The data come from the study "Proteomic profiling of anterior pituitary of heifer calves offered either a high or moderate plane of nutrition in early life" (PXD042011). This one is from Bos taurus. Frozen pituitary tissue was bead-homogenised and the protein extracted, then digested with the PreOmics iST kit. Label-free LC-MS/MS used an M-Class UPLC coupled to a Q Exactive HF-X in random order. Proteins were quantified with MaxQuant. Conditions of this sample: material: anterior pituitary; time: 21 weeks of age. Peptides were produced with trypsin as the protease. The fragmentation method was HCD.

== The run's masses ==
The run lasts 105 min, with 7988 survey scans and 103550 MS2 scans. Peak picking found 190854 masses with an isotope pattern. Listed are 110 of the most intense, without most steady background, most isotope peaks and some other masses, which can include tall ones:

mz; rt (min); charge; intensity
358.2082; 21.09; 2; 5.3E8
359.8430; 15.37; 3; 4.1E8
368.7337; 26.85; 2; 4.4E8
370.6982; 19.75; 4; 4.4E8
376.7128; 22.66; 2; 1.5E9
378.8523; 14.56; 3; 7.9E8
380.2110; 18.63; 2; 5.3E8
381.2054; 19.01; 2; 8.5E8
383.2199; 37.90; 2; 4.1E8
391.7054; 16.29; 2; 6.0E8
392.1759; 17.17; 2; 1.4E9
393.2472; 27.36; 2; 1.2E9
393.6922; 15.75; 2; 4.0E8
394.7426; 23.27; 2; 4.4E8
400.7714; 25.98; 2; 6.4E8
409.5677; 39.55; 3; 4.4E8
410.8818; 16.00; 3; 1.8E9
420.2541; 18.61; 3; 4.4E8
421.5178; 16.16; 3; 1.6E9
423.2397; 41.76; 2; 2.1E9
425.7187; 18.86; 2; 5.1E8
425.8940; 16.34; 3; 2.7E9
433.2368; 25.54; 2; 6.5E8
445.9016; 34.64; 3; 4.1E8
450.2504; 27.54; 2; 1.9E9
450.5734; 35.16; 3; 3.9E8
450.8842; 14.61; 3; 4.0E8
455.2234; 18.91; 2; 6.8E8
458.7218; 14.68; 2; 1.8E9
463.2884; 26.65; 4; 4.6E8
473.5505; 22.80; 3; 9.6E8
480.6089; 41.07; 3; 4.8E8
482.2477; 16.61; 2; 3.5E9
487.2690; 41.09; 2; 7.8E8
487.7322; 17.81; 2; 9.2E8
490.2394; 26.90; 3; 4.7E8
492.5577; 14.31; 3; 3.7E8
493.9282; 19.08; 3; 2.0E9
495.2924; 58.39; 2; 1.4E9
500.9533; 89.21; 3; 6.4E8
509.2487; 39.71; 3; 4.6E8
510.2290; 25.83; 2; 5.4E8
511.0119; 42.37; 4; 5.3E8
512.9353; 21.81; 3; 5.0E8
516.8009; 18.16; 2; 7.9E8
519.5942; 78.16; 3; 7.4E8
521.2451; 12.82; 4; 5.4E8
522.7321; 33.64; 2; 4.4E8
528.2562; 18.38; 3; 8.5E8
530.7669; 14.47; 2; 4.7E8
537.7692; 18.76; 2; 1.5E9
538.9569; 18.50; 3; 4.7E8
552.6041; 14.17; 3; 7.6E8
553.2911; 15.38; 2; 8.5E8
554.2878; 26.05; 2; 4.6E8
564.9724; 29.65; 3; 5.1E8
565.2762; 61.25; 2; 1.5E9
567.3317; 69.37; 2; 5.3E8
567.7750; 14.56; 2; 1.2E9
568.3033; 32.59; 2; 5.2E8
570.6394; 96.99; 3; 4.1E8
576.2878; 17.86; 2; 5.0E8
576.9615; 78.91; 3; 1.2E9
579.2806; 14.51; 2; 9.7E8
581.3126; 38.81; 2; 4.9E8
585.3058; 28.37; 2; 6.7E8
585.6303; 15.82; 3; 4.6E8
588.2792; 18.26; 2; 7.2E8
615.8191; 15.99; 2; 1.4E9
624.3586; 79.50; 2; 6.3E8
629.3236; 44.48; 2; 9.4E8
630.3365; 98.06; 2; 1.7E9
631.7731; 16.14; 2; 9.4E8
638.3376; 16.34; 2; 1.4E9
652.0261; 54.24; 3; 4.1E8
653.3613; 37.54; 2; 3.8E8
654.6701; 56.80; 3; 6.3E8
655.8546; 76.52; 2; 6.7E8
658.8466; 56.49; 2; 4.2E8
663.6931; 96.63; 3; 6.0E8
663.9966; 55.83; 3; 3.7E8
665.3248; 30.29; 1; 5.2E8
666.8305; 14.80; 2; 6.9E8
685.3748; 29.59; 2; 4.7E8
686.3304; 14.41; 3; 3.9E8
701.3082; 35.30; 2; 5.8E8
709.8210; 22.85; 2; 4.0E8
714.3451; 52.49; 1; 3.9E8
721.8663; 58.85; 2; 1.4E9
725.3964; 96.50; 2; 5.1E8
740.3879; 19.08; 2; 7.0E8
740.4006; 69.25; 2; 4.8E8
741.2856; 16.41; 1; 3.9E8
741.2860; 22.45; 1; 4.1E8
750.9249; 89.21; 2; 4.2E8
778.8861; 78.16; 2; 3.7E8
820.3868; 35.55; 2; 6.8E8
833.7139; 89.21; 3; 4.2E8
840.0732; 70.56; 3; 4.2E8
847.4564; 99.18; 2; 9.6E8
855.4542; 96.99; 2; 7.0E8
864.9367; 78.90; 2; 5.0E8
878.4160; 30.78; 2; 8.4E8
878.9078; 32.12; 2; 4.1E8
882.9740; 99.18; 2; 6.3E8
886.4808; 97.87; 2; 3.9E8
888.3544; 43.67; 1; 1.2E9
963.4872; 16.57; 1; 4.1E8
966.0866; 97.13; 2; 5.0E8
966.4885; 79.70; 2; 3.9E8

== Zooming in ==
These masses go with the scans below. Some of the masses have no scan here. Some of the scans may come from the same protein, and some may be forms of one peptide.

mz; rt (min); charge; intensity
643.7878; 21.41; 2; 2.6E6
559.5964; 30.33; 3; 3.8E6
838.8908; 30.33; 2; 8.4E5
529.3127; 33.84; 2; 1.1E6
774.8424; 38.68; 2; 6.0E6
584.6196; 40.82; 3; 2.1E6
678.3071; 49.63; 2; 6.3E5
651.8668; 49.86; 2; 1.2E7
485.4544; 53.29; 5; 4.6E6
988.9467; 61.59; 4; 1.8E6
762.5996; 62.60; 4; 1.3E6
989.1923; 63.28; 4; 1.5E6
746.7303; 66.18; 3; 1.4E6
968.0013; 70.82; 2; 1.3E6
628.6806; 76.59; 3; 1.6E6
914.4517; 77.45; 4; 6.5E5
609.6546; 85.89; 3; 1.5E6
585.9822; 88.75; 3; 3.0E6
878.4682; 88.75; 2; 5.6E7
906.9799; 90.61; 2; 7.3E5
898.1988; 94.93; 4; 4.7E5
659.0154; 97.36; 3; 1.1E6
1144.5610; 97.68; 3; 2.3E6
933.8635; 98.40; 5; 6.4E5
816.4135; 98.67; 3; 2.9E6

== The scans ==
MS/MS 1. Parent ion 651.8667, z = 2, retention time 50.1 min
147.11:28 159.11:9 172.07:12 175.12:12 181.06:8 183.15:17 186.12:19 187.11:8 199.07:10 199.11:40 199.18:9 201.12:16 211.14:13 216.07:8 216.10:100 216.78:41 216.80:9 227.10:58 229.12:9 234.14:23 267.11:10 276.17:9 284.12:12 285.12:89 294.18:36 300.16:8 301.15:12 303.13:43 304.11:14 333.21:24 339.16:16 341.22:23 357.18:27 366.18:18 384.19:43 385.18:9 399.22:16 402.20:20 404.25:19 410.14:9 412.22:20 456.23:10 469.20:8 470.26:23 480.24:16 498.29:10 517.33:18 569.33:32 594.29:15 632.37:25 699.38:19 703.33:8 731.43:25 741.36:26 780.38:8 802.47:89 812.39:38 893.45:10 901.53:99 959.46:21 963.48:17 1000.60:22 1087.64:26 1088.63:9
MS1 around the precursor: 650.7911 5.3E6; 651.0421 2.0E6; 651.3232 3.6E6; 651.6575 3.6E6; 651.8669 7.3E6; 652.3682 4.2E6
Peptide matches:
#1 TNSVVAVDLAVSK - 0.99
Source protein: Nidogen-1 (NID1, A6QNS6)
Peak annotations:
147.11 28 y1+
159.11 9 int(SV-CO)
172.07 12 none
175.12 12 none
181.06 8 none
183.15 17 none
186.12 19 none
187.11 8 int(SV)
199.07 10 b2-NH3+
199.11 40 none
199.18 9 none
201.12 16 int(DL-CO)
211.14 13 none
216.07 8 none
216.10 100 b2+
216.78 41 none
216.80 9 none
227.10 58 none
229.12 9 int(DL)
234.14 23 y2+
267.11 10 none
276.17 9 none
284.12 12 none
285.12 89 b3-H2O+
294.18 36 none
300.16 8 int(DLA)
301.15 12 int(NSV)
303.13 43 b3+
304.11 14 none
333.21 24 y3+
339.16 16 none
341.22 23 none
357.18 27 none
366.18 18 none
384.19 43 b4-H2O+
385.18 9 b4-NH3+
399.22 16 int(AVDL)
402.20 20 b4+
404.25 19 y4+
410.14 9 none
412.22 20 none
456.23 10 none
469.20 8 none
470.26 23 none
480.24 16 none
498.29 10 none
517.33 18 y5+
569.33 32 none
594.29 15 none
632.37 25 y6+
699.38 19 none
703.33 8 none
731.43 25 y7+
741.36 26 none
780.38 8 none
802.47 89 y8+
812.39 38 none
893.45 10 none
901.53 99 y9+
959.46 21 none
963.48 17 none
1000.60 22 y10+
1087.64 26 y11+
1088.63 9 none
Probable co-eluting peptide: IPEGKPENQFAFNGEFK (3+, m/z 651.32): b2+ = 211.14, y2+ = 294.18, y4+ = 480.24, y5+ = 594.29, y6+ = 741.36, y7+ = 812.39, y8+ = 959.46

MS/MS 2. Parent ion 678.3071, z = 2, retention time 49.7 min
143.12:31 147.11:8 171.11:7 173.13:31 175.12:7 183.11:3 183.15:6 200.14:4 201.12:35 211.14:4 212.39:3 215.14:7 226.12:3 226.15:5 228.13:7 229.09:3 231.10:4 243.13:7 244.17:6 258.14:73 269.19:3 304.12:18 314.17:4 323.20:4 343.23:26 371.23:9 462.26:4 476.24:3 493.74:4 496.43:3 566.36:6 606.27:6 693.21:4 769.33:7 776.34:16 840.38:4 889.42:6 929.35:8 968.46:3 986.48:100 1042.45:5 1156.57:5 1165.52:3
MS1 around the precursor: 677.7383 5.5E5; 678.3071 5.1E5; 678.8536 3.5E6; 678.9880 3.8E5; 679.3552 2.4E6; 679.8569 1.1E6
Peptide matches:
#1 ELALC[+57.0215]YGGMADR - 0.90
Source protein: Xanthine dehydrogenase/oxidase (XDH, P80457)
Peak annotations:
143.12 31 none
147.11 8 none
171.11 7 none
173.13 31 none
175.12 7 y1+
183.11 3 none
183.15 6 none
200.14 4 none
201.12 35 none
211.14 4 none
212.39 3 none
215.14 7 a2+
226.12 3 none
226.15 5 none
228.13 7 none
229.09 3 none
231.10 4 none
243.13 7 b2+
244.17 6 none
258.14 73 none
269.19 3 none
304.12 18 none
314.17 4 b3+
323.20 4 none
343.23 26 none
371.23 9 none
462.26 4 none
476.24 3 none
493.74 4 none
496.43 3 none
566.36 6 none
606.27 6 y6+
693.21 4 none
769.33 7 y7+
776.34 16 none
840.38 4 none
889.42 6 none
929.35 8 y8+
968.46 3 none
986.48 100 none
1042.45 5 y9+
1156.57 5 none
1165.52 3 none
Probable co-eluting peptide: SLGIPLGQDAEEK (2+, m/z 678.85): y1+ = 147.11, b2+ = 201.12, b3+ = 258.14, b4+ = 371.23, y4+ = 476.24, y7+ = 776.34, y8+ = 889.42, y9+ = 986.48

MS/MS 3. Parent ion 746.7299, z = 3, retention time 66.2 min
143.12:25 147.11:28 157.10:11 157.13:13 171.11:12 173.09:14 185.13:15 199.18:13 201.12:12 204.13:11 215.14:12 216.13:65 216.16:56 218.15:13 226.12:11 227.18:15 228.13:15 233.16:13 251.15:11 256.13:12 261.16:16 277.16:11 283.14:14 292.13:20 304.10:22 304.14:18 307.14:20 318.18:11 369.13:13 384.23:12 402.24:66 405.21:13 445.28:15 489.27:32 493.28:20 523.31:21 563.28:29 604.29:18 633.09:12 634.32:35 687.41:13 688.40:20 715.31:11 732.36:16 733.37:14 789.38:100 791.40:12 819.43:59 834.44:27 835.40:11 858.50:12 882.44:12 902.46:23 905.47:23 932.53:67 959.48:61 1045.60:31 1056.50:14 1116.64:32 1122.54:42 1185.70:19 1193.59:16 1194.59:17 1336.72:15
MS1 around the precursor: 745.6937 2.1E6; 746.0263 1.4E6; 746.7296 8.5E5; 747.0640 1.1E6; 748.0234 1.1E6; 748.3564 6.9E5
Peptide matches:
#1 LIHEPSAALLAYGIGQDSPTGK - 0.99
Source protein: Heat shock 70 kDa protein 14 (HSPA14, Q2YDD0)
Peak annotations:
143.12 25 int(GI-CO)
147.11 28 y1+
157.10 11 none
157.13 13 int(AL-CO)
171.11 12 int(GI)
173.09 14 none
185.13 15 int(AL)
199.18 13 a2+
201.12 12 none
204.13 11 y2+
215.14 12 none
216.13 65 none
216.16 56 none
218.15 13 none
226.12 11 none
227.18 15 b2+
228.13 15 int(GIG)
233.16 13 none
251.15 11 int(IH)
256.13 12 int(PSA)
261.16 16 none
277.16 11 none
283.14 14 none
292.13 20 int(AYG)
304.10 22 none
304.14 18 none
307.14 20 none
318.18 11 none
369.13 13 none
384.23 12 y4-H2O+
402.24 66 y4+
405.21 13 none
445.28 15 none
489.27 32 y5+
493.28 20 b4+
523.31 21 b10++
563.28 29 none
604.29 18 y6+
633.09 12 none
634.32 35 none
687.41 13 none
688.40 20 none
715.31 11 none
732.36 16 y7+
733.37 14 none
789.38 100 y8+
791.40 12 none
819.43 59 b8+
834.44 27 none
835.40 11 none
858.50 12 none
882.44 12 none
902.46 23 y9+
905.47 23 none
932.53 67 b9+
959.48 61 y10+
1045.60 31 b10+
1056.50 14 none
1116.64 32 b11+
1122.54 42 y11+
1185.70 19 none
1193.59 16 y12+
1194.59 17 y12+ isotope
1336.72 15 b13+

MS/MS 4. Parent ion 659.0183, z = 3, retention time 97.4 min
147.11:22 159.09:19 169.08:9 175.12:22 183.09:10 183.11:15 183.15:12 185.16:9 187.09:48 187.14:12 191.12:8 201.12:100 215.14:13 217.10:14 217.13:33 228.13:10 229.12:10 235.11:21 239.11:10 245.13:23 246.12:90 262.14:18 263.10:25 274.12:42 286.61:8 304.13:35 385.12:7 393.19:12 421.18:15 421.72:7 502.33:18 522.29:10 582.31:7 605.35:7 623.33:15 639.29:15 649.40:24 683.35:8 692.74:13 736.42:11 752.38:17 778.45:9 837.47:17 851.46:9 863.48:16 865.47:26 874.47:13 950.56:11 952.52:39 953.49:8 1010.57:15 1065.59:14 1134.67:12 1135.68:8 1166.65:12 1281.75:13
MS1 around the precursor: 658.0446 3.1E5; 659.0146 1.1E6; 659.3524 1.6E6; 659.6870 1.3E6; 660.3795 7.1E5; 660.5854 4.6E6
Peptide matches:
#1 SWPEGHFAIITLTFIDK - 0.99
Source protein: Activator of 90 kDa heat shock protein ATPase homolog 1 (AHSA1, Q3T0G3)
Peak annotations:
147.11 22 y1+
159.09 19 Imm-W
169.08 9 none
175.12 22 none
183.09 10 none
183.11 15 none
183.15 12 none
185.16 9 none
187.09 48 none
187.14 12 none
191.12 8 none
201.12 100 none
215.14 13 none
217.10 14 none
217.13 33 none
228.13 10 none
229.12 10 none
235.11 21 none
239.11 10 none
245.13 23 none
246.12 90 a2+
262.14 18 y2+
263.10 25 none
274.12 42 b2+
286.61 8 none
304.13 35 none
385.12 7 none
393.19 12 none
421.18 15 b7++
421.72 7 none
502.33 18 none
522.29 10 y4+
582.31 7 none
605.35 7 none
623.33 15 y5+
639.29 15 int(PEGHFA)
649.40 24 none
683.35 8 none
692.74 13 none
736.42 11 y6+
752.38 17 none
778.45 9 none
837.47 17 y7+
851.46 9 y15++
863.48 16 none
865.47 26 none
874.47 13 none
950.56 11 y8+
952.52 39 none
953.49 8 none
1010.57 15 none
1065.59 14 none
1134.67 12 y10+
1135.68 8 none
1166.65 12 none
1281.75 13 y11+

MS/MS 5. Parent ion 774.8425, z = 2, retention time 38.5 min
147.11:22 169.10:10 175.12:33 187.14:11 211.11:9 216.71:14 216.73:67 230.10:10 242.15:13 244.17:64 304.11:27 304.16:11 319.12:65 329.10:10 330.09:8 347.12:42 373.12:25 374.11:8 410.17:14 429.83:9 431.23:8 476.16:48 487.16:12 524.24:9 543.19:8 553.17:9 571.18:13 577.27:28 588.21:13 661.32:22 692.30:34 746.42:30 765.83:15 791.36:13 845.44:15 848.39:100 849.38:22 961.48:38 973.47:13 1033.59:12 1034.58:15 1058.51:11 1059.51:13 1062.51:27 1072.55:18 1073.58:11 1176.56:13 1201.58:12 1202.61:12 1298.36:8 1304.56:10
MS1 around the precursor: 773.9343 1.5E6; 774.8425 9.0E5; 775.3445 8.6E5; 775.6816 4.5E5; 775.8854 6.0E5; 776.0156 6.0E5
Peptide matches:
#1 C[+57.0215]PDNTLGVDC[+57.0215]IER - 0.99
Source protein: Nidogen-1 (NID1, A6QNS6)
Peak annotations:
147.11 22 none
169.10 10 none
175.12 33 y1+
187.14 11 none
211.11 9 none
216.71 14 none
216.73 67 none
230.10 10 a2+
242.15 13 none
244.17 64 none
304.11 27 none
304.16 11 y2+
319.12 65 none
329.10 10 none
330.09 8 none
347.12 42 none
373.12 25 b3+
374.11 8 none
410.17 14 none
429.83 9 none
431.23 8 none
476.16 48 none
487.16 12 b4+
524.24 9 none
543.19 8 none
553.17 9 none
571.18 13 b5-NH3+
577.27 28 y4+
588.21 13 b5+
661.32 22 none
692.30 34 y5+
746.42 30 none
765.83 15 prec-H2O++
791.36 13 y6+
845.44 15 none
848.39 100 y7+
849.38 22 none
961.48 38 y8+
973.47 13 none
1033.59 12 none
1034.58 15 none
1058.51 11 none
1059.51 13 none
1062.51 27 y9+
1072.55 18 none
1073.58 11 none
1176.56 13 y10+
1201.58 12 none
1202.61 12 none
1298.36 8 none
1304.56 10 none

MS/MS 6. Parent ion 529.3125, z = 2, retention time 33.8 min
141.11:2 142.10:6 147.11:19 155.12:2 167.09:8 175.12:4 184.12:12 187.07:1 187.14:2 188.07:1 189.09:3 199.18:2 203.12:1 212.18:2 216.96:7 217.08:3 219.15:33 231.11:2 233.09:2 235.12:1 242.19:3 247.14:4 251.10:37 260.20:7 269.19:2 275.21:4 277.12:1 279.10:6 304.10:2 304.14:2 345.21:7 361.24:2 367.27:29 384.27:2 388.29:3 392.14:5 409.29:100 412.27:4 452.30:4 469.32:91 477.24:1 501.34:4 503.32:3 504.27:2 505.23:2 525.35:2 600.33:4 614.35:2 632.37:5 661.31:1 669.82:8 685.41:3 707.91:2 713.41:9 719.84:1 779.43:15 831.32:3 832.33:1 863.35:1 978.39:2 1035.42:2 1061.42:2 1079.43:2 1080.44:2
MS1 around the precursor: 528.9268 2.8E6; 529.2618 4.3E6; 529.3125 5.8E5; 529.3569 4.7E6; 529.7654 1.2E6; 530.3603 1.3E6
Peptide matches:
#1 RGLC[+57.0215]IIPTK - 0.90
Source protein: Xanthine dehydrogenase/oxidase (XDH, P80457)
Peak annotations:
141.11 2 none
142.10 6 none
147.11 19 y1+
155.12 2 none
167.09 8 none
175.12 4 none
184.12 12 none
187.07 1 none
187.14 2 none
188.07 1 none
189.09 3 none
199.18 2 none
203.12 1 none
212.18 2 none
216.96 7 none
217.08 3 none
219.15 33 none
231.11 2 none
233.09 2 none
235.12 1 b4-H2O++
242.19 3 none
247.14 4 none
251.10 37 none
260.20 7 none
269.19 2 none
275.21 4 none
277.12 1 none
279.10 6 none
304.10 2 none
304.14 2 none
345.21 7 y3+
361.24 2 none
367.27 29 none
384.27 2 none
388.29 3 none
392.14 5 none
409.29 100 none
412.27 4 none
452.30 4 none
469.32 91 none
477.24 1 none
501.34 4 none
503.32 3 none
504.27 2 none
505.23 2 none
525.35 2 none
600.33 4 b5+
614.35 2 none
632.37 5 none
661.31 1 none
669.82 8 none
685.41 3 a6+
707.91 2 none
713.41 9 b6+
719.84 1 none
779.43 15 none
831.32 3 none
832.33 1 none
863.35 1 none
978.39 2 none
1035.42 2 none
1061.42 2 none
1079.43 2 none
1080.44 2 none

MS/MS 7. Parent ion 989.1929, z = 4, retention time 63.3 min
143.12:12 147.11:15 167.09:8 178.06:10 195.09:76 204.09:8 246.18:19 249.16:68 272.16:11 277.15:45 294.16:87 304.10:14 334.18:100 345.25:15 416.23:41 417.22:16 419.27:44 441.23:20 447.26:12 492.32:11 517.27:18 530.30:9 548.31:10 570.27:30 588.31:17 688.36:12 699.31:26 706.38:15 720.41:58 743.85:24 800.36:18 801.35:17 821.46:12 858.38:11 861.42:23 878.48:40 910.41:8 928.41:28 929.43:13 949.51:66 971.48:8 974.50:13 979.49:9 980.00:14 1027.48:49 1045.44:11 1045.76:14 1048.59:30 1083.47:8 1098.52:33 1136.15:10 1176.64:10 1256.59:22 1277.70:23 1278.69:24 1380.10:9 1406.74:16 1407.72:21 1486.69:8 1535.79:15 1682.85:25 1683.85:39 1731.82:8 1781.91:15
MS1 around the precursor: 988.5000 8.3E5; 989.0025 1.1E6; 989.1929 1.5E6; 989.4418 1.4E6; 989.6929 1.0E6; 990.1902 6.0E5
Peptide matches:
#1 LYGITSALSQC[+57.0215]PEGHNYC[+57.0215]SVNN[+0.9840]GGC[+57.0215]THLC[+57.0215]LATPGSR via the M+1 peak - 0.85
Source protein: Nidogen-1 (NID1, A6QNS6)
Peak annotations:
143.12 12 none
147.11 15 none
167.09 8 none
178.06 10 none
195.09 76 none
204.09 8 none
246.18 19 none
249.16 68 a2+
272.16 11 int(GIT)
277.15 45 b2+
294.16 87 none
304.10 14 none
334.18 100 b3+
345.25 15 none
416.23 41 y4+
417.22 16 none
419.27 44 a4+
441.23 20 none
447.26 12 b4+
492.32 11 none
517.27 18 y5+
530.30 9 b5-H2O+
548.31 10 b5+
570.27 30 none
588.31 17 y6+
688.36 12 b7-H2O+
699.31 26 none
706.38 15 b7+
720.41 58 none
743.85 24 y14++
800.36 18 none
801.35 17 y15++
821.46 12 none
858.38 11 y16++
861.42 23 y8+
878.48 40 none
910.41 8 none
928.41 28 none
929.43 13 none
949.51 66 none
971.48 8 none
974.50 13 y9+
979.49 9 none
980.00 14 none
1027.48 49 none
1045.44 11 y28+++
1045.76 14 none
1048.59 30 none
1083.47 8 none
1098.52 33 none
1136.15 10 none
1176.64 10 none
1256.59 22 none
1277.70 23 none
1278.69 24 none
1380.10 9 y25++
1406.74 16 none
1407.72 21 none
1486.69 8 y14+
1535.79 15 none
1682.85 25 none
1683.85 39 none
1731.82 8 none
1781.91 15 none

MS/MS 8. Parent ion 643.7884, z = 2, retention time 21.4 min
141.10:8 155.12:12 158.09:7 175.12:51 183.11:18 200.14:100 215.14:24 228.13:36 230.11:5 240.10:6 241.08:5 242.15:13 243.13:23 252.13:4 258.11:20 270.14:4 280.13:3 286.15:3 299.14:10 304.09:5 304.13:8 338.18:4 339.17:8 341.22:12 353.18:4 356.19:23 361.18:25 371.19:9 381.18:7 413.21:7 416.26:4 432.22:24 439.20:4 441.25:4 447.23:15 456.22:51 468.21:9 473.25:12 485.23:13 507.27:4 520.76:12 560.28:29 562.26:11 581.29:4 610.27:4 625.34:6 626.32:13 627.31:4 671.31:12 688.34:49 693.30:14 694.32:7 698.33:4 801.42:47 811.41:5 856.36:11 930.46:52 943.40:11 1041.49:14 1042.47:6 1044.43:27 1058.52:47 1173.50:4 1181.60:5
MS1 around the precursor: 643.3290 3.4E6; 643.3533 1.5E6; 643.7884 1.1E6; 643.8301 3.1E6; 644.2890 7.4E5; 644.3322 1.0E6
Peptide matches:
#1 IETSYMDGTNR - 0.99
Source protein: Nidogen-1 (NID1, A6QNS6)
Peak annotations:
141.10 8 none
155.12 12 none
158.09 7 y1-NH3+
175.12 51 y1+
183.11 18 none
200.14 100 none
215.14 24 a2+
228.13 36 none
230.11 5 none
240.10 6 none
241.08 5 none
242.15 13 none
243.13 23 b2+
252.13 4 none
258.11 20 none
270.14 4 none
280.13 3 none
286.15 3 none
299.14 10 none
304.09 5 int(MDG)
304.13 8 none
338.18 4 none
339.17 8 none
341.22 12 none
353.18 4 none
356.19 23 none
361.18 25 none
371.19 9 none
381.18 7 none
413.21 7 b4-H2O+
416.26 4 none
432.22 24 none
439.20 4 none
441.25 4 none
447.23 15 y4+
456.22 51 none
468.21 9 none
473.25 12 none
485.23 13 none
507.27 4 none
520.76 12 none
560.28 29 none
562.26 11 y5+
581.29 4 none
610.27 4 none
625.34 6 none
626.32 13 none
627.31 4 none
671.31 12 none
688.34 49 none
693.30 14 y6+
694.32 7 none
698.33 4 none
801.42 47 none
811.41 5 none
856.36 11 y7+
930.46 52 none
943.40 11 y8+
1041.49 14 none
1042.47 6 none
1044.43 27 y9+
1058.52 47 none
1173.50 4 y10+
1181.60 5 none

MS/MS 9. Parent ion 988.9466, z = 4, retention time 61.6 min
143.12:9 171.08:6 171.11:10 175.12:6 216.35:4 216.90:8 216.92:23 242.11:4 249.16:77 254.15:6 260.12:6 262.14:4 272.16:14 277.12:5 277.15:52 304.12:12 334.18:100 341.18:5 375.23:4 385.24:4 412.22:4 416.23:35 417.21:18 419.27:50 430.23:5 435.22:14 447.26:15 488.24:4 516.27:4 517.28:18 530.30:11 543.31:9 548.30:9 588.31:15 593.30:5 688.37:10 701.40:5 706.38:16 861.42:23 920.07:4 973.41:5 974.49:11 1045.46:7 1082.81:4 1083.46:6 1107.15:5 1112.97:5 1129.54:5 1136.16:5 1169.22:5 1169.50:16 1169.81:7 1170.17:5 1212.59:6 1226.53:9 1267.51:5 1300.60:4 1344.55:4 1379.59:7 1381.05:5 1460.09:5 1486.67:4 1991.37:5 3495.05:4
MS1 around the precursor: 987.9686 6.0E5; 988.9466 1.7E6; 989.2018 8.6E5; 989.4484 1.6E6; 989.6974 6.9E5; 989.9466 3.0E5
Peptide matches:
#1 LYGITSALSQC[+57.0215]PEGHNYC[+57.0215]SVNNGGC[+57.0215]THLC[+57.0215]LATPGSR via the M+1 peak - 0.85
Source protein: Nidogen-1 (NID1, A6QNS6)
Peak annotations:
143.12 9 int(GI-CO)
171.08 6 none
171.11 10 int(GI)
175.12 6 y1+
216.35 4 none
216.90 8 none
216.92 23 none
242.11 4 int(PGS)
249.16 77 a2+
254.15 6 int(GIT-H2O)
260.12 6 int(TSA)
262.14 4 none
272.16 14 int(GIT)
277.12 5 none
277.15 52 b2+
304.12 12 none
334.18 100 b3+
341.18 5 none
375.23 4 none
385.24 4 none
412.22 4 none
416.23 35 y4+
417.21 18 none
419.27 50 a4+
430.23 5 none
435.22 14 int(YGIT)
447.26 15 b4+
488.24 4 none
516.27 4 none
517.28 18 y5+
530.30 11 b5-H2O+
543.31 9 none
548.30 9 b5+
588.31 15 y6+
593.30 5 none
688.37 10 b7-H2O+
701.40 5 y7+
706.38 16 b7+
861.42 23 y8+
920.07 4 y25+++
973.41 5 y26+++
974.49 11 y9+
1045.46 7 none
1082.81 4 y29+++
1083.46 6 none
1107.15 5 none
1112.97 5 none
1129.54 5 none
1136.16 5 none
1169.22 5 none
1169.50 16 y21++
1169.81 7 none
1170.17 5 none
1212.59 6 none
1226.53 9 none
1267.51 5 none
1300.60 4 none
1344.55 4 none
1379.59 7 y25++
1381.05 5 none
1460.09 5 none
1486.67 4 y14+
1991.37 5 none
3495.05 4 none

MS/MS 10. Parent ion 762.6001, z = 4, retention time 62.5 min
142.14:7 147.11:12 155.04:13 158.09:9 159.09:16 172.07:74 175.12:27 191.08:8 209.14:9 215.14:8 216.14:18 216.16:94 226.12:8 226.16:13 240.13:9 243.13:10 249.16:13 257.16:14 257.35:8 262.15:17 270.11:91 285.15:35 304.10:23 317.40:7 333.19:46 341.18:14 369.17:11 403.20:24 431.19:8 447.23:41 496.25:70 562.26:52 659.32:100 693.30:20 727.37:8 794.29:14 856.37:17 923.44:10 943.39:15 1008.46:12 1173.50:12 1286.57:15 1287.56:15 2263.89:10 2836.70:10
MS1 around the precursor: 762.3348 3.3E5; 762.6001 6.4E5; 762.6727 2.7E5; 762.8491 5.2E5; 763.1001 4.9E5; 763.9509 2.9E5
Peptide matches:
#1 GNLYWTDWNRDNPKIETSYMDGTNR via the M+1 peak - 0.90
Source protein: Nidogen-1 (NID1, A6QNS6)
Peak annotations:
142.14 7 none
147.11 12 none
155.04 13 b2-NH3+
158.09 9 y1-NH3+
159.09 16 Imm-W
172.07 74 b2+
175.12 27 y1+
191.08 8 none
209.14 9 none
215.14 8 none
216.14 18 none
216.16 94 none
226.12 8 none
226.16 13 none
240.13 9 none
243.13 10 none
249.16 13 none
257.16 14 a3+
257.35 8 none
262.15 17 none
270.11 91 none
285.15 35 b3+
304.10 23 none
317.40 7 none
333.19 46 none
341.18 14 none
369.17 11 none
403.20 24 none
431.19 8 b4-NH3+
447.23 41 y4+
496.25 70 none
562.26 52 y5+
659.32 100 none
693.30 20 y6+
727.37 8 none
794.29 14 none
856.37 17 y7+
923.44 10 none
943.39 15 y8+
1008.46 12 none
1173.50 12 none
1286.57 15 y11+
1287.56 15 y11+ isotope
2263.89 10 none
2836.70 10 none

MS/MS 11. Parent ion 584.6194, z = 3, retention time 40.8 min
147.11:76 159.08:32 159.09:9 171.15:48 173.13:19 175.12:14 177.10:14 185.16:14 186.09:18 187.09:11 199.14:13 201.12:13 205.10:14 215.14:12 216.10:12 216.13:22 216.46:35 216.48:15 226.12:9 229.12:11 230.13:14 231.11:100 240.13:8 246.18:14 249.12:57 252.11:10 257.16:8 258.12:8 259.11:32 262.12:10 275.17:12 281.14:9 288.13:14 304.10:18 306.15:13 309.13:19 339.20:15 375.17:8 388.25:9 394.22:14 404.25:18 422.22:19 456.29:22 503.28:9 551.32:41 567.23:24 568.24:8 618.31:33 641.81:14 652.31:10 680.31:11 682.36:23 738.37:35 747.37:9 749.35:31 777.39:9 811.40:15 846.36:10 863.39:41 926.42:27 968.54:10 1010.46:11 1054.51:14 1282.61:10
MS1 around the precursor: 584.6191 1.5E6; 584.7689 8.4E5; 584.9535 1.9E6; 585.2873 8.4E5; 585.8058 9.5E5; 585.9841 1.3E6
Peptide matches:
#1 EFGGGHIKDEMFGTVK - 0.99
Source protein: Twinfilin-1 (TWF1, Q56JV6)
Peak annotations:
147.11 76 y1+
159.08 32 none
159.09 9 none
171.15 48 none
173.13 19 none
175.12 14 none
177.10 14 none
185.16 14 none
186.09 18 none
187.09 11 none
199.14 13 none
201.12 13 none
205.10 14 none
215.14 12 none
216.10 12 none
216.13 22 none
216.46 35 none
216.48 15 none
226.12 9 none
229.12 11 none
230.13 14 none
231.11 100 none
240.13 8 none
246.18 14 y2+
249.12 57 a2+
252.11 10 int(GGH)
257.16 8 none
258.12 8 none
259.11 32 b2-H2O+
262.12 10 int(FGG)
275.17 12 none
281.14 9 none
288.13 14 none
304.10 18 none
306.15 13 a3+
309.13 19 int(GGGH)
339.20 15 none
375.17 8 none
388.25 9 none
394.22 14 none
404.25 18 y4+
422.22 19 none
456.29 22 none
503.28 9 none
551.32 41 y5+
567.23 24 b6-H2O+
568.24 8 none
618.31 33 none
641.81 14 none
652.31 10 none
680.31 11 b7-H2O+
682.36 23 y6+
738.37 35 y14++
747.37 9 none
749.35 31 none
777.39 9 none
811.40 15 y7+
846.36 10 none
863.39 41 none
926.42 27 y8+
968.54 10 none
1010.46 11 none
1054.51 14 y9+
1282.61 10 none
Probable co-eluting peptide: TGFNMDDLQK (2+, m/z 584.77): b2+ = 159.08, y2+ = 275.17, y3+ = 388.25, y4+ = 503.28, y5+ = 618.31, y7+ = 863.39, y8+ = 1010.46

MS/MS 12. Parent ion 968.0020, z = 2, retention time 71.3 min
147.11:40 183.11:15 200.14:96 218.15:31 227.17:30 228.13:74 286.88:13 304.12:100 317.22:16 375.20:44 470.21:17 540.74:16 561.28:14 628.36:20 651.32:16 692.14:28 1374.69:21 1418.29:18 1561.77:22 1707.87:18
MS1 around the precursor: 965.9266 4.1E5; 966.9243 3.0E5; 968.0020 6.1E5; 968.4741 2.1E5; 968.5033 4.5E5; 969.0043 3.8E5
Peptide matches:
#1 NIFWTDSQLDRIEVAK - 0.90
Source protein: Nidogen-1 (NID1, A6QNS6)
Peak annotations:
147.11 40 y1+
183.11 15 none
200.14 96 a2+
218.15 31 y2+
227.17 30 none
228.13 74 b2+
286.88 13 none
304.12 100 none
317.22 16 y3+
375.20 44 b3+
470.21 17 none
540.74 16 none
561.28 14 b4+
628.36 20 none
651.32 16 none
692.14 28 none
1374.69 21 none
1418.29 18 none
1561.77 22 none
1707.87 18 y14+

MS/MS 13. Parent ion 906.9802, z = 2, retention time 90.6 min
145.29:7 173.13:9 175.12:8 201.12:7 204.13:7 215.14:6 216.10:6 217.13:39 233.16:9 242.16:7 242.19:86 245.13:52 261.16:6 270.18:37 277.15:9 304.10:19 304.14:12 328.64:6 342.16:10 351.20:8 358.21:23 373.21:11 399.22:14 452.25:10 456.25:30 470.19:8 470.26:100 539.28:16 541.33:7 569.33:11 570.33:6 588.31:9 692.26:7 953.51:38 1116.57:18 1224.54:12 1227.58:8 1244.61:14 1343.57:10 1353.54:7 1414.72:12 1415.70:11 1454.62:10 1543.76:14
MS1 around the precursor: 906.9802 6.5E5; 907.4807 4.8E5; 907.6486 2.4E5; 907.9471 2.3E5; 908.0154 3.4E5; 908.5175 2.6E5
Peptide matches:
#1 [+57.0215]-VLEGLQYPFAVTSFGK - 0.65
Source protein: Nidogen-1 (NID1, A6QNS6), if the peptide is right
Peak annotations:
145.29 7 none
173.13 9 int(VT-CO)
175.12 8 none
201.12 7 int(VT)
204.13 7 y2+
215.14 6 none
216.10 6 none
217.13 39 int(PF-CO)
233.16 9 none
242.16 7 none
242.19 86 a2+
245.13 52 int(PF)
261.16 6 none
270.18 37 b2+
277.15 9 none
304.10 19 none
304.14 12 none
328.64 6 none
342.16 10 none
351.20 8 y3+
358.21 23 none
373.21 11 none
399.22 14 b3+
452.25 10 none
456.25 30 b4+
470.19 8 none
470.26 100 none
539.28 16 y5+
541.33 7 a5+
569.33 11 b5+
570.33 6 none
588.31 9 none
692.26 7 none
953.51 38 y9+
1116.57 18 y10+
1224.54 12 none
1227.58 8 y11-NH3+
1244.61 14 y11+
1343.57 10 none
1353.54 7 none
1414.72 12 y13+
1415.70 11 none
1454.62 10 none
1543.76 14 y14+

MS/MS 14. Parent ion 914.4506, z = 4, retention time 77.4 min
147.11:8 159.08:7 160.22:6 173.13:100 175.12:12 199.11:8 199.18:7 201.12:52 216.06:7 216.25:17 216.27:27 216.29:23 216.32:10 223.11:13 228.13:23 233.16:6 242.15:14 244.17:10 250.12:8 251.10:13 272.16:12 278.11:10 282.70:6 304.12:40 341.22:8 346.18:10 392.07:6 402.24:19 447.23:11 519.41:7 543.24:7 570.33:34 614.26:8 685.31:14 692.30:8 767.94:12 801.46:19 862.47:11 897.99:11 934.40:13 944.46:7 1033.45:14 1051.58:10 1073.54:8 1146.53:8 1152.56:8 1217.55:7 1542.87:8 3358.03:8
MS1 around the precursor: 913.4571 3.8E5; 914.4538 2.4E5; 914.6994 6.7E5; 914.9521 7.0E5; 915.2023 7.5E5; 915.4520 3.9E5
Peptide matches: unknown

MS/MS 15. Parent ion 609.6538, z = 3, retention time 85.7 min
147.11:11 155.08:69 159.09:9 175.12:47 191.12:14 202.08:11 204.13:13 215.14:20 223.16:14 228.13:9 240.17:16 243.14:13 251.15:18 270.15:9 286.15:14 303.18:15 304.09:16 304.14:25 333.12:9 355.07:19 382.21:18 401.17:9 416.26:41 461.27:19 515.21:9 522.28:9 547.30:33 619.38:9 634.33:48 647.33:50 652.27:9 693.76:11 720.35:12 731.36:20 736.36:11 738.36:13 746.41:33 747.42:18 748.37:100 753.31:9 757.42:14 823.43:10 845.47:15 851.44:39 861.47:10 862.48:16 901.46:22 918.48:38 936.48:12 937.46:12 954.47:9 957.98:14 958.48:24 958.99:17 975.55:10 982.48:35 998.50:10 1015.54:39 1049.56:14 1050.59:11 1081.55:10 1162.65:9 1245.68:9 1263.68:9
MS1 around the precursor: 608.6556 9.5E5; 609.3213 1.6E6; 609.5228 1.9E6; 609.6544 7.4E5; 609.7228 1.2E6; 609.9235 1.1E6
Peptide matches:
#1 RGFEFTLMVVGESGLGK - 0.99
Source protein: Septin-7 (SEPTIN7, Q6Q137)
Peak annotations:
147.11 11 y1+
155.08 69 none
159.09 9 none
175.12 47 none
191.12 14 none
202.08 11 none
204.13 13 y2+
215.14 20 none
223.16 14 none
228.13 9 none
240.17 16 none
243.14 13 none
251.15 18 none
270.15 9 none
286.15 14 none
303.18 15 none
304.09 16 none
304.14 25 none
333.12 9 none
355.07 19 none
382.21 18 none
401.17 9 none
416.26 41 none
461.27 19 y5+
515.21 9 none
522.28 9 none
547.30 33 none
619.38 9 none
634.33 48 none
647.33 50 y7+
652.27 9 none
693.76 11 none
720.35 12 b6-H2O+
731.36 20 none
736.36 11 none
738.36 13 b6+
746.41 33 y8+
747.42 18 none
748.37 100 none
753.31 9 none
757.42 14 none
823.43 10 none
845.47 15 y9+
851.44 39 b7+
861.47 10 none
862.48 16 none
901.46 22 none
918.48 38 none
936.48 12 none
937.46 12 none
954.47 9 none
957.98 14 none
958.48 24 none
958.99 17 none
975.55 10 none
982.48 35 b8+
998.50 10 none
1015.54 39 none
1049.56 14 none
1050.59 11 none
1081.55 10 b9+
1162.65 9 none
1245.68 9 none
1263.68 9 none

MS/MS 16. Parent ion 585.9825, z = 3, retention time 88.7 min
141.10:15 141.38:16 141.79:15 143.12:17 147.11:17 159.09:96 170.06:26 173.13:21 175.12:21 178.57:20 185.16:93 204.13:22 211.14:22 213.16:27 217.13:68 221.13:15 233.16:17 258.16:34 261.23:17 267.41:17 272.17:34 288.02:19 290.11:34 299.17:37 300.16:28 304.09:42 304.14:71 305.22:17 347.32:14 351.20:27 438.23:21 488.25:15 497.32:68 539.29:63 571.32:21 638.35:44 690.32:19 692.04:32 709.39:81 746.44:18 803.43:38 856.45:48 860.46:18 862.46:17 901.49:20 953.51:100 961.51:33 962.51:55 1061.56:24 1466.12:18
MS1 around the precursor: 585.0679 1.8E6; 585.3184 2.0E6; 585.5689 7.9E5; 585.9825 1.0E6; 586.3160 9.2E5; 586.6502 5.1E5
Peptide matches:
#1 VLEGLQYPFAVTSFGK - 0.99
Source protein: Nidogen-1 (NID1, A6QNS6)
Peak annotations:
141.10 15 none
141.38 16 none
141.79 15 none
143.12 17 none
147.11 17 y1+
159.09 96 none
170.06 26 none
173.13 21 none
175.12 21 none
178.57 20 none
185.16 93 a2+
204.13 22 y2+
211.14 22 none
213.16 27 b2+
217.13 68 none
221.13 15 none
233.16 17 none
258.16 34 none
261.23 17 none
267.41 17 none
272.17 34 none
288.02 19 none
290.11 34 none
299.17 37 int(GLQ)
300.16 28 none
304.09 42 none
304.14 71 none
305.22 17 none
347.32 14 none
351.20 27 y3+
438.23 21 y4+
488.25 15 none
497.32 68 none
539.29 63 y5+
571.32 21 none
638.35 44 y6+
690.32 19 none
692.04 32 none
709.39 81 y7+
746.44 18 none
803.43 38 b7+
856.45 48 y8+
860.46 18 none
862.46 17 none
901.49 20 none
953.51 100 y9+
961.51 33 none
962.51 55 none
1061.56 24 none
1466.12 18 none

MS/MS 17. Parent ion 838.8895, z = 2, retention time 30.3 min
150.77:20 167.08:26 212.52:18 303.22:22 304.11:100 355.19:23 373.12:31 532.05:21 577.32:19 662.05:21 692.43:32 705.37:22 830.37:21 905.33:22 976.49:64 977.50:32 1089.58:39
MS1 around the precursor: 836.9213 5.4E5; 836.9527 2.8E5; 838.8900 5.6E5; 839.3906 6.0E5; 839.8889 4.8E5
Against scan 5, the neutral mass is about 128.09 Da heavier. The peaks in common include scan 5's b3+. Shifted by that mass: that scan's y1+ to 303.22 (y2+ here), y4+ to 705.37 (y5+ here), y7+ to 976.49 (y8+ here), y8+ to 1089.58 (y9+ here).
Peptide matches:
#1 C[+57.0215]PDNTLGVDC[+57.0215]IERK - 0.90
Source protein: Nidogen-1 (NID1, A6QNS6)
Peak annotations:
150.77 20 none
167.08 26 none
212.52 18 none
303.22 22 y2+
304.11 100 none
355.19 23 none
373.12 31 b3+
532.05 21 none
577.32 19 none
662.05 21 none
692.43 32 none
705.37 22 y5+
830.37 21 none
905.33 22 none
976.49 64 y8+
977.50 32 none
1089.58 39 y9+

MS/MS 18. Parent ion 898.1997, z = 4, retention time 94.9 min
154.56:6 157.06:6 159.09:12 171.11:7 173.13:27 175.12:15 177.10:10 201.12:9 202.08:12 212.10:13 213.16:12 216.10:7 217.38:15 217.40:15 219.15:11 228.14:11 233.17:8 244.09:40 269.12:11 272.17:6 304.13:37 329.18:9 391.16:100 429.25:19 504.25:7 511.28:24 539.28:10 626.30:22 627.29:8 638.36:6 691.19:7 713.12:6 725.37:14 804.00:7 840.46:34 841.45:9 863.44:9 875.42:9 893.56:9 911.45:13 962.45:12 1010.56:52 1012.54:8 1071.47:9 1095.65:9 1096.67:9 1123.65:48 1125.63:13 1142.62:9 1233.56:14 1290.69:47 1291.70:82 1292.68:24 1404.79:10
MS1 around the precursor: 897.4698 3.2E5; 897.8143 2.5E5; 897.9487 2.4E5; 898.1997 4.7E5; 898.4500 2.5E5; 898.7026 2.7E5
Peptide matches:
#1 RILVQDDLGLPNGLTFDAYSSQLC[+57.0215]WVDAGAHR via the M+2 peak - 0.80
#2 RILVQDDLGLPN[+0.9840]GLTFDAYSSQLC[+57.0215]WVDAGAHR via the M+1 peak - 0.05
Source protein: Nidogen-1 (NID1, A6QNS6)
Peak annotations, assuming the first:
154.56 6 none
157.06 6 none
159.09 12 Imm-W
171.11 7 none
173.13 27 none
175.12 15 y1+
177.10 10 none
201.12 9 none
202.08 12 none
212.10 13 none
213.16 12 none
216.10 7 none
217.38 15 none
217.40 15 none
219.15 11 none
228.14 11 none
233.17 8 b4-NH3++
244.09 40 int(DAG)
269.12 11 int(PNG)
272.17 6 none
304.13 37 none
329.18 9 int(SQL)
391.16 100 none
429.25 19 none
504.25 7 none
511.28 24 y5+
539.28 10 none
626.30 22 y6+
627.29 8 none
638.36 6 none
691.19 7 none
713.12 6 none
725.37 14 y7+
804.00 7 none
840.46 34 b7+
841.45 9 none
863.44 9 none
875.42 9 none
893.56 9 none
911.45 13 y8+
962.45 12 none
1010.56 52 b9+
1012.54 8 none
1071.47 9 y9+
1095.65 9 a10+
1096.67 9 none
1123.65 48 b10+
1125.63 13 none
1142.62 9 none
1233.56 14 none
1290.69 47 none
1291.70 82 none
1292.68 24 none
1404.79 10 none

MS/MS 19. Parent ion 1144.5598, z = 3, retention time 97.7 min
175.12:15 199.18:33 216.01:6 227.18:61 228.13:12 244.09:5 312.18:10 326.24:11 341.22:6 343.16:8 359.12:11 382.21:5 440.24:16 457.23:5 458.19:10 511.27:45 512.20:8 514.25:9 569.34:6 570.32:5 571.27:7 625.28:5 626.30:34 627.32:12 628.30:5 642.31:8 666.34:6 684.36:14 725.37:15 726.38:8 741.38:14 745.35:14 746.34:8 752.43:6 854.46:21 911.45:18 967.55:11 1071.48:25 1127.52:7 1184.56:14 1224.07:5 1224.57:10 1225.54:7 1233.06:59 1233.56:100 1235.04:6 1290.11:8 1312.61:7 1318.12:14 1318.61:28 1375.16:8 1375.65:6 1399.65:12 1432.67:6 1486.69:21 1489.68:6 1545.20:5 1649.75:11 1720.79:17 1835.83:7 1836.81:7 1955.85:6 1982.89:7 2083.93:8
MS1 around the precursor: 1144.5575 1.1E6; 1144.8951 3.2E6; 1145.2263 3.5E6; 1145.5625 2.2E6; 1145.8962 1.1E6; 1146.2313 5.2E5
Peptide matches:
#1 ILVQDDLGLPNGLTFDAYSSQLC[+57.0215]WVDAGAHR - 0.99
Source protein: Nidogen-1 (NID1, A6QNS6)
Peak annotations:
175.12 15 y1+
199.18 33 a2+
216.01 6 none
227.18 61 b2+
228.13 12 int(VQ)
244.09 5 int(QD)
312.18 10 y2+
326.24 11 b3+
341.22 6 int(LVQ)
343.16 8 int(VQD)
359.12 11 int(QDD)
382.21 5 int(GLPN)
440.24 16 y4+
457.23 5 none
458.19 10 int(VQDD)
511.27 45 y5+
512.20 8 none
514.25 9 none
569.34 6 none
570.32 5 none
571.27 7 none
625.28 5 none
626.30 34 y6+
627.32 12 none
628.30 5 none
642.31 8 none
666.34 6 b6-H2O+
684.36 14 b6+
725.37 15 y7+
726.38 8 none
741.38 14 none
745.35 14 none
746.34 8 none
752.43 6 none
854.46 21 b8+
911.45 18 y8+
967.55 11 b9+
1071.48 25 y9+
1127.52 7 y20++
1184.56 14 y10+
1224.07 5 y22-H2O++
1224.57 10 y22-H2O++ isotope
1225.54 7 none
1233.06 59 y22++
1233.56 100 y22++ isotope
1235.04 6 none
1290.11 8 none
1312.61 7 none
1318.12 14 y24++
1318.61 28 y24++ isotope
1375.16 8 none
1375.65 6 none
1399.65 12 y12+
1432.67 6 none
1486.69 21 y13+
1489.68 6 y27++
1545.20 5 y28-NH3++
1649.75 11 y14+
1720.79 17 y15+
1835.83 7 y16+
1836.81 7 none
1955.85 6 none
1982.89 7 y17+
2083.93 8 y18+

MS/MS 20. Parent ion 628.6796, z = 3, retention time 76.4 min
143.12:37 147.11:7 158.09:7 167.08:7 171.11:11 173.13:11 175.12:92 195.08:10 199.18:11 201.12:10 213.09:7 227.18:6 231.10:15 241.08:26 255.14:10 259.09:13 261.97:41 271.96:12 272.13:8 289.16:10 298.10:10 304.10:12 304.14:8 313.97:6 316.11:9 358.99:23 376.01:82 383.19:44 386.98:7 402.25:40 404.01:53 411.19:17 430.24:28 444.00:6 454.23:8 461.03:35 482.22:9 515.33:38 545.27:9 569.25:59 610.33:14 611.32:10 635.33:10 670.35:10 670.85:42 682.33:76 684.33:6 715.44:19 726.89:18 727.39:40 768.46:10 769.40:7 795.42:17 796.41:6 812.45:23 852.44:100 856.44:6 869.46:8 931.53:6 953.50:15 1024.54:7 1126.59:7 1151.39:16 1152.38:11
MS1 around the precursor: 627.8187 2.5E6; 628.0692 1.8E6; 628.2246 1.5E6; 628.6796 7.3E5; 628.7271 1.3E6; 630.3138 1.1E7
Compared with scan 16, the neutral mass is about 128.09 Da heavier. The peaks in common include scan 16's y1+, y8+ and y9+. Shifted by that mass: scan 16's b7+ to 931.53 (b8+ here).
Peptide matches:
#1 KVLEGLQYPFAVTSFGK - 0.85
Source protein: Nidogen-1 (NID1, A6QNS6)
Peak annotations:
143.12 37 none
147.11 7 y1+
158.09 7 none
167.08 7 none
171.11 11 none
173.13 11 none
175.12 92 none
195.08 10 none
199.18 11 none
201.12 10 none
213.09 7 none
227.18 6 none
231.10 15 none
241.08 26 none
255.14 10 none
259.09 13 none
261.97 41 none
271.96 12 none
272.13 8 none
289.16 10 none
298.10 10 none
304.10 12 none
304.14 8 none
313.97 6 none
316.11 9 none
358.99 23 none
376.01 82 none
383.19 44 none
386.98 7 none
402.25 40 none
404.01 53 none
411.19 17 none
430.24 28 none
444.00 6 none
454.23 8 none
461.03 35 none
482.22 9 none
515.33 38 none
545.27 9 none
569.25 59 none
610.33 14 none
611.32 10 none
635.33 10 none
670.35 10 y12-H2O++
670.85 42 y12-NH3++
682.33 76 none
684.33 6 none
715.44 19 none
726.89 18 none
727.39 40 none
768.46 10 b7+
769.40 7 none
795.42 17 none
796.41 6 none
812.45 23 none
852.44 100 none
856.44 6 y8+
869.46 8 b16++
931.53 6 b8+
953.50 15 y9+
1024.54 7 none
1126.59 7 none
1151.39 16 none
1152.38 11 none

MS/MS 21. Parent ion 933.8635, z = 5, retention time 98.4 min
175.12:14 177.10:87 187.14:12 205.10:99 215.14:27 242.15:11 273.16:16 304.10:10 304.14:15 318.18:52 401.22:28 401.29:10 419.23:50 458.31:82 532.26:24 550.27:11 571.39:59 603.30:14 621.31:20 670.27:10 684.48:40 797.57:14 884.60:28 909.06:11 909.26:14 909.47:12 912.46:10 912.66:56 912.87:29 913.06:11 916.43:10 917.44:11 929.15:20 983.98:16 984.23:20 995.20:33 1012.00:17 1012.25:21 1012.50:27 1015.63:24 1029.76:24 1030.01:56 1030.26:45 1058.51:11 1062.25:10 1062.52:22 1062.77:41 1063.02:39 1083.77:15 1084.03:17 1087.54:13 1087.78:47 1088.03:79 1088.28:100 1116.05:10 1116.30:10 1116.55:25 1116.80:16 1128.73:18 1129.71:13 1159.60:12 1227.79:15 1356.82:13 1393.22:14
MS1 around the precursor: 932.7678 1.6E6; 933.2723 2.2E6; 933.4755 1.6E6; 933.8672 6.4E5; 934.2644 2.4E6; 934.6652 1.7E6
Peptide matches: not identified

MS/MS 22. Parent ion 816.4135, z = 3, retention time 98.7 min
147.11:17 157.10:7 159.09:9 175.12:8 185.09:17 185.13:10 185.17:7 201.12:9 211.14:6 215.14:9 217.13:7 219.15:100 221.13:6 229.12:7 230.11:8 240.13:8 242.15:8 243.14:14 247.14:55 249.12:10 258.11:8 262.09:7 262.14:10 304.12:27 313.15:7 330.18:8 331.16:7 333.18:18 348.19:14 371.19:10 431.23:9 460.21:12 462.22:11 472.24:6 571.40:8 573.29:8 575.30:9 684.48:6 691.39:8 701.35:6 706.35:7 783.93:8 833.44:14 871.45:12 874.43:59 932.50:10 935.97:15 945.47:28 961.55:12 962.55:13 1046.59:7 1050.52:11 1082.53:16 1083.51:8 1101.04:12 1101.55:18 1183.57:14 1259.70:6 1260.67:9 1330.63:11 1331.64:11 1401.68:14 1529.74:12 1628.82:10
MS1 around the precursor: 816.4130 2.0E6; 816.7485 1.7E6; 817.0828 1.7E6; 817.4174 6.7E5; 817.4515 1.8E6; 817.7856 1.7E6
Peptide matches:
#1 VFTTQELVQAFTHAPAMLEADK - 0.99
Source protein: Activator of 90 kDa heat shock protein ATPase homolog 1 (AHSA1, Q3T0G3)
Peak annotations:
147.11 17 y1+
157.10 7 none
159.09 9 none
175.12 8 none
185.09 17 none
185.13 10 none
185.17 7 none
201.12 9 none
211.14 6 none
215.14 9 int(EL-CO)
217.13 7 none
219.15 100 a2+
221.13 6 int(FT-CO)
229.12 7 none
230.11 8 int(TQ)
240.13 8 int(APA)
242.15 8 none
243.14 14 int(EL)
247.14 55 b2+
249.12 10 int(FT)
258.11 8 int(QE)
262.09 7 none
262.14 10 y2+
304.12 27 none
313.15 7 int(TTQ-H2O)
330.18 8 b3-H2O+
331.16 7 int(TTQ)
333.18 18 y3+
348.19 14 b3+
371.19 10 int(QEL)
431.23 9 b4-H2O+
460.21 12 none
462.22 11 y4+
472.24 6 int(TQEL)
571.40 8 none
573.29 8 none
575.30 9 y5+
684.48 6 none
691.39 8 none
701.35 6 y13++
706.35 7 b6+
783.93 8 none
833.44 14 none
871.45 12 b16++
874.43 59 y8+
932.50 10 none
935.97 15 y17++
945.47 28 y9+
961.55 12 none
962.55 13 none
1046.59 7 none
1050.52 11 y19++
1082.53 16 y10+
1083.51 8 none
1101.04 12 y20++
1101.55 18 y20++ isotope
1183.57 14 y11+
1259.70 6 none
1260.67 9 none
1330.63 11 y12+
1331.64 11 y12+ isotope
1401.68 14 y13+
1529.74 12 y14+
1628.82 10 y15+

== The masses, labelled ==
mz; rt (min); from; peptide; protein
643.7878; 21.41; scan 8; IETSYMDGTNR; NID1
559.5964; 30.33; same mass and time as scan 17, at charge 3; C[+57.0215]PDNTLGVDC[+57.0215]IERK; NID1
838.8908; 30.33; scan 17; C[+57.0215]PDNTLGVDC[+57.0215]IERK; NID1
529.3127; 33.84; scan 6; RGLC[+57.0215]IIPTK; XDH
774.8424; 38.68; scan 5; C[+57.0215]PDNTLGVDC[+57.0215]IER; NID1
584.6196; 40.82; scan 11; EFGGGHIKDEMFGTVK; TWF1
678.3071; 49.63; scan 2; ELALC[+57.0215]YGGMADR; XDH
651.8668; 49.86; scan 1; TNSVVAVDLAVSK; NID1
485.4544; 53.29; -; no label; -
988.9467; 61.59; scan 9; LYGITSALSQC[+57.0215]PEGHNYC[+57.0215]SVNNGGC[+57.0215]THLC[+57.0215]LATPGSR via the M+1 peak; NID1
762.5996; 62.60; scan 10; GNLYWTDWNRDNPKIETSYMDGTNR via the M+1 peak; NID1
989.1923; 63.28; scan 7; LYGITSALSQC[+57.0215]PEGHNYC[+57.0215]SVNN[+0.9840]GGC[+57.0215]THLC[+57.0215]LATPGSR via the M+1 peak; NID1
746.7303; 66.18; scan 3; LIHEPSAALLAYGIGQDSPTGK; HSPA14
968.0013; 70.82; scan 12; NIFWTDSQLDRIEVAK; NID1
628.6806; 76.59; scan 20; KVLEGLQYPFAVTSFGK; NID1
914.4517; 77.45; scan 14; no label; -
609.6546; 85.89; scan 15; RGFEFTLMVVGESGLGK; SEPTIN7
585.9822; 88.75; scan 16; VLEGLQYPFAVTSFGK; NID1
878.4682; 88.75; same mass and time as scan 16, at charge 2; VLEGLQYPFAVTSFGK; NID1
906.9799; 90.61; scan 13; [+57.0215]-VLEGLQYPFAVTSFGK (uncertain); NID1, if the peptide is right
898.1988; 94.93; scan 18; RILVQDDLGLPNGLTFDAYSSQLC[+57.0215]WVDAGAHR via the M+2 peak (uncertain); NID1
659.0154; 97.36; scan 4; SWPEGHFAIITLTFIDK; AHSA1
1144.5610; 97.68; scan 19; ILVQDDLGLPNGLTFDAYSSQLC[+57.0215]WVDAGAHR; NID1
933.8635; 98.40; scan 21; no label; -
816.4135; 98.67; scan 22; VFTTQELVQAFTHAPAMLEADK; AHSA1

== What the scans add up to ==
- Scans 1, 5, 7, 8, 9, 10, 12, 16, 17, 18, 19 and 20: 11 peptides of Nidogen-1 (NID1, A6QNS6). These scans cover residues 1028-1043, 1070-1126, 1139-1155, 1164-1176, 1189-1224 and 1228-1241 of its 1241 residues. Scan 13 may belong here too.
- Scans 2 and 6: 2 peptides of Xanthine dehydrogenase/oxidase (XDH, P80457). These scans cover residues 451-462 and 996-1004 of its 1332 residues.
- Scans 4 and 22: 2 peptides of Activator of 90 kDa heat shock protein ATPase homolog 1 (AHSA1, Q3T0G3). These scans cover residues 225-246 and 278-294 of its 338 residues.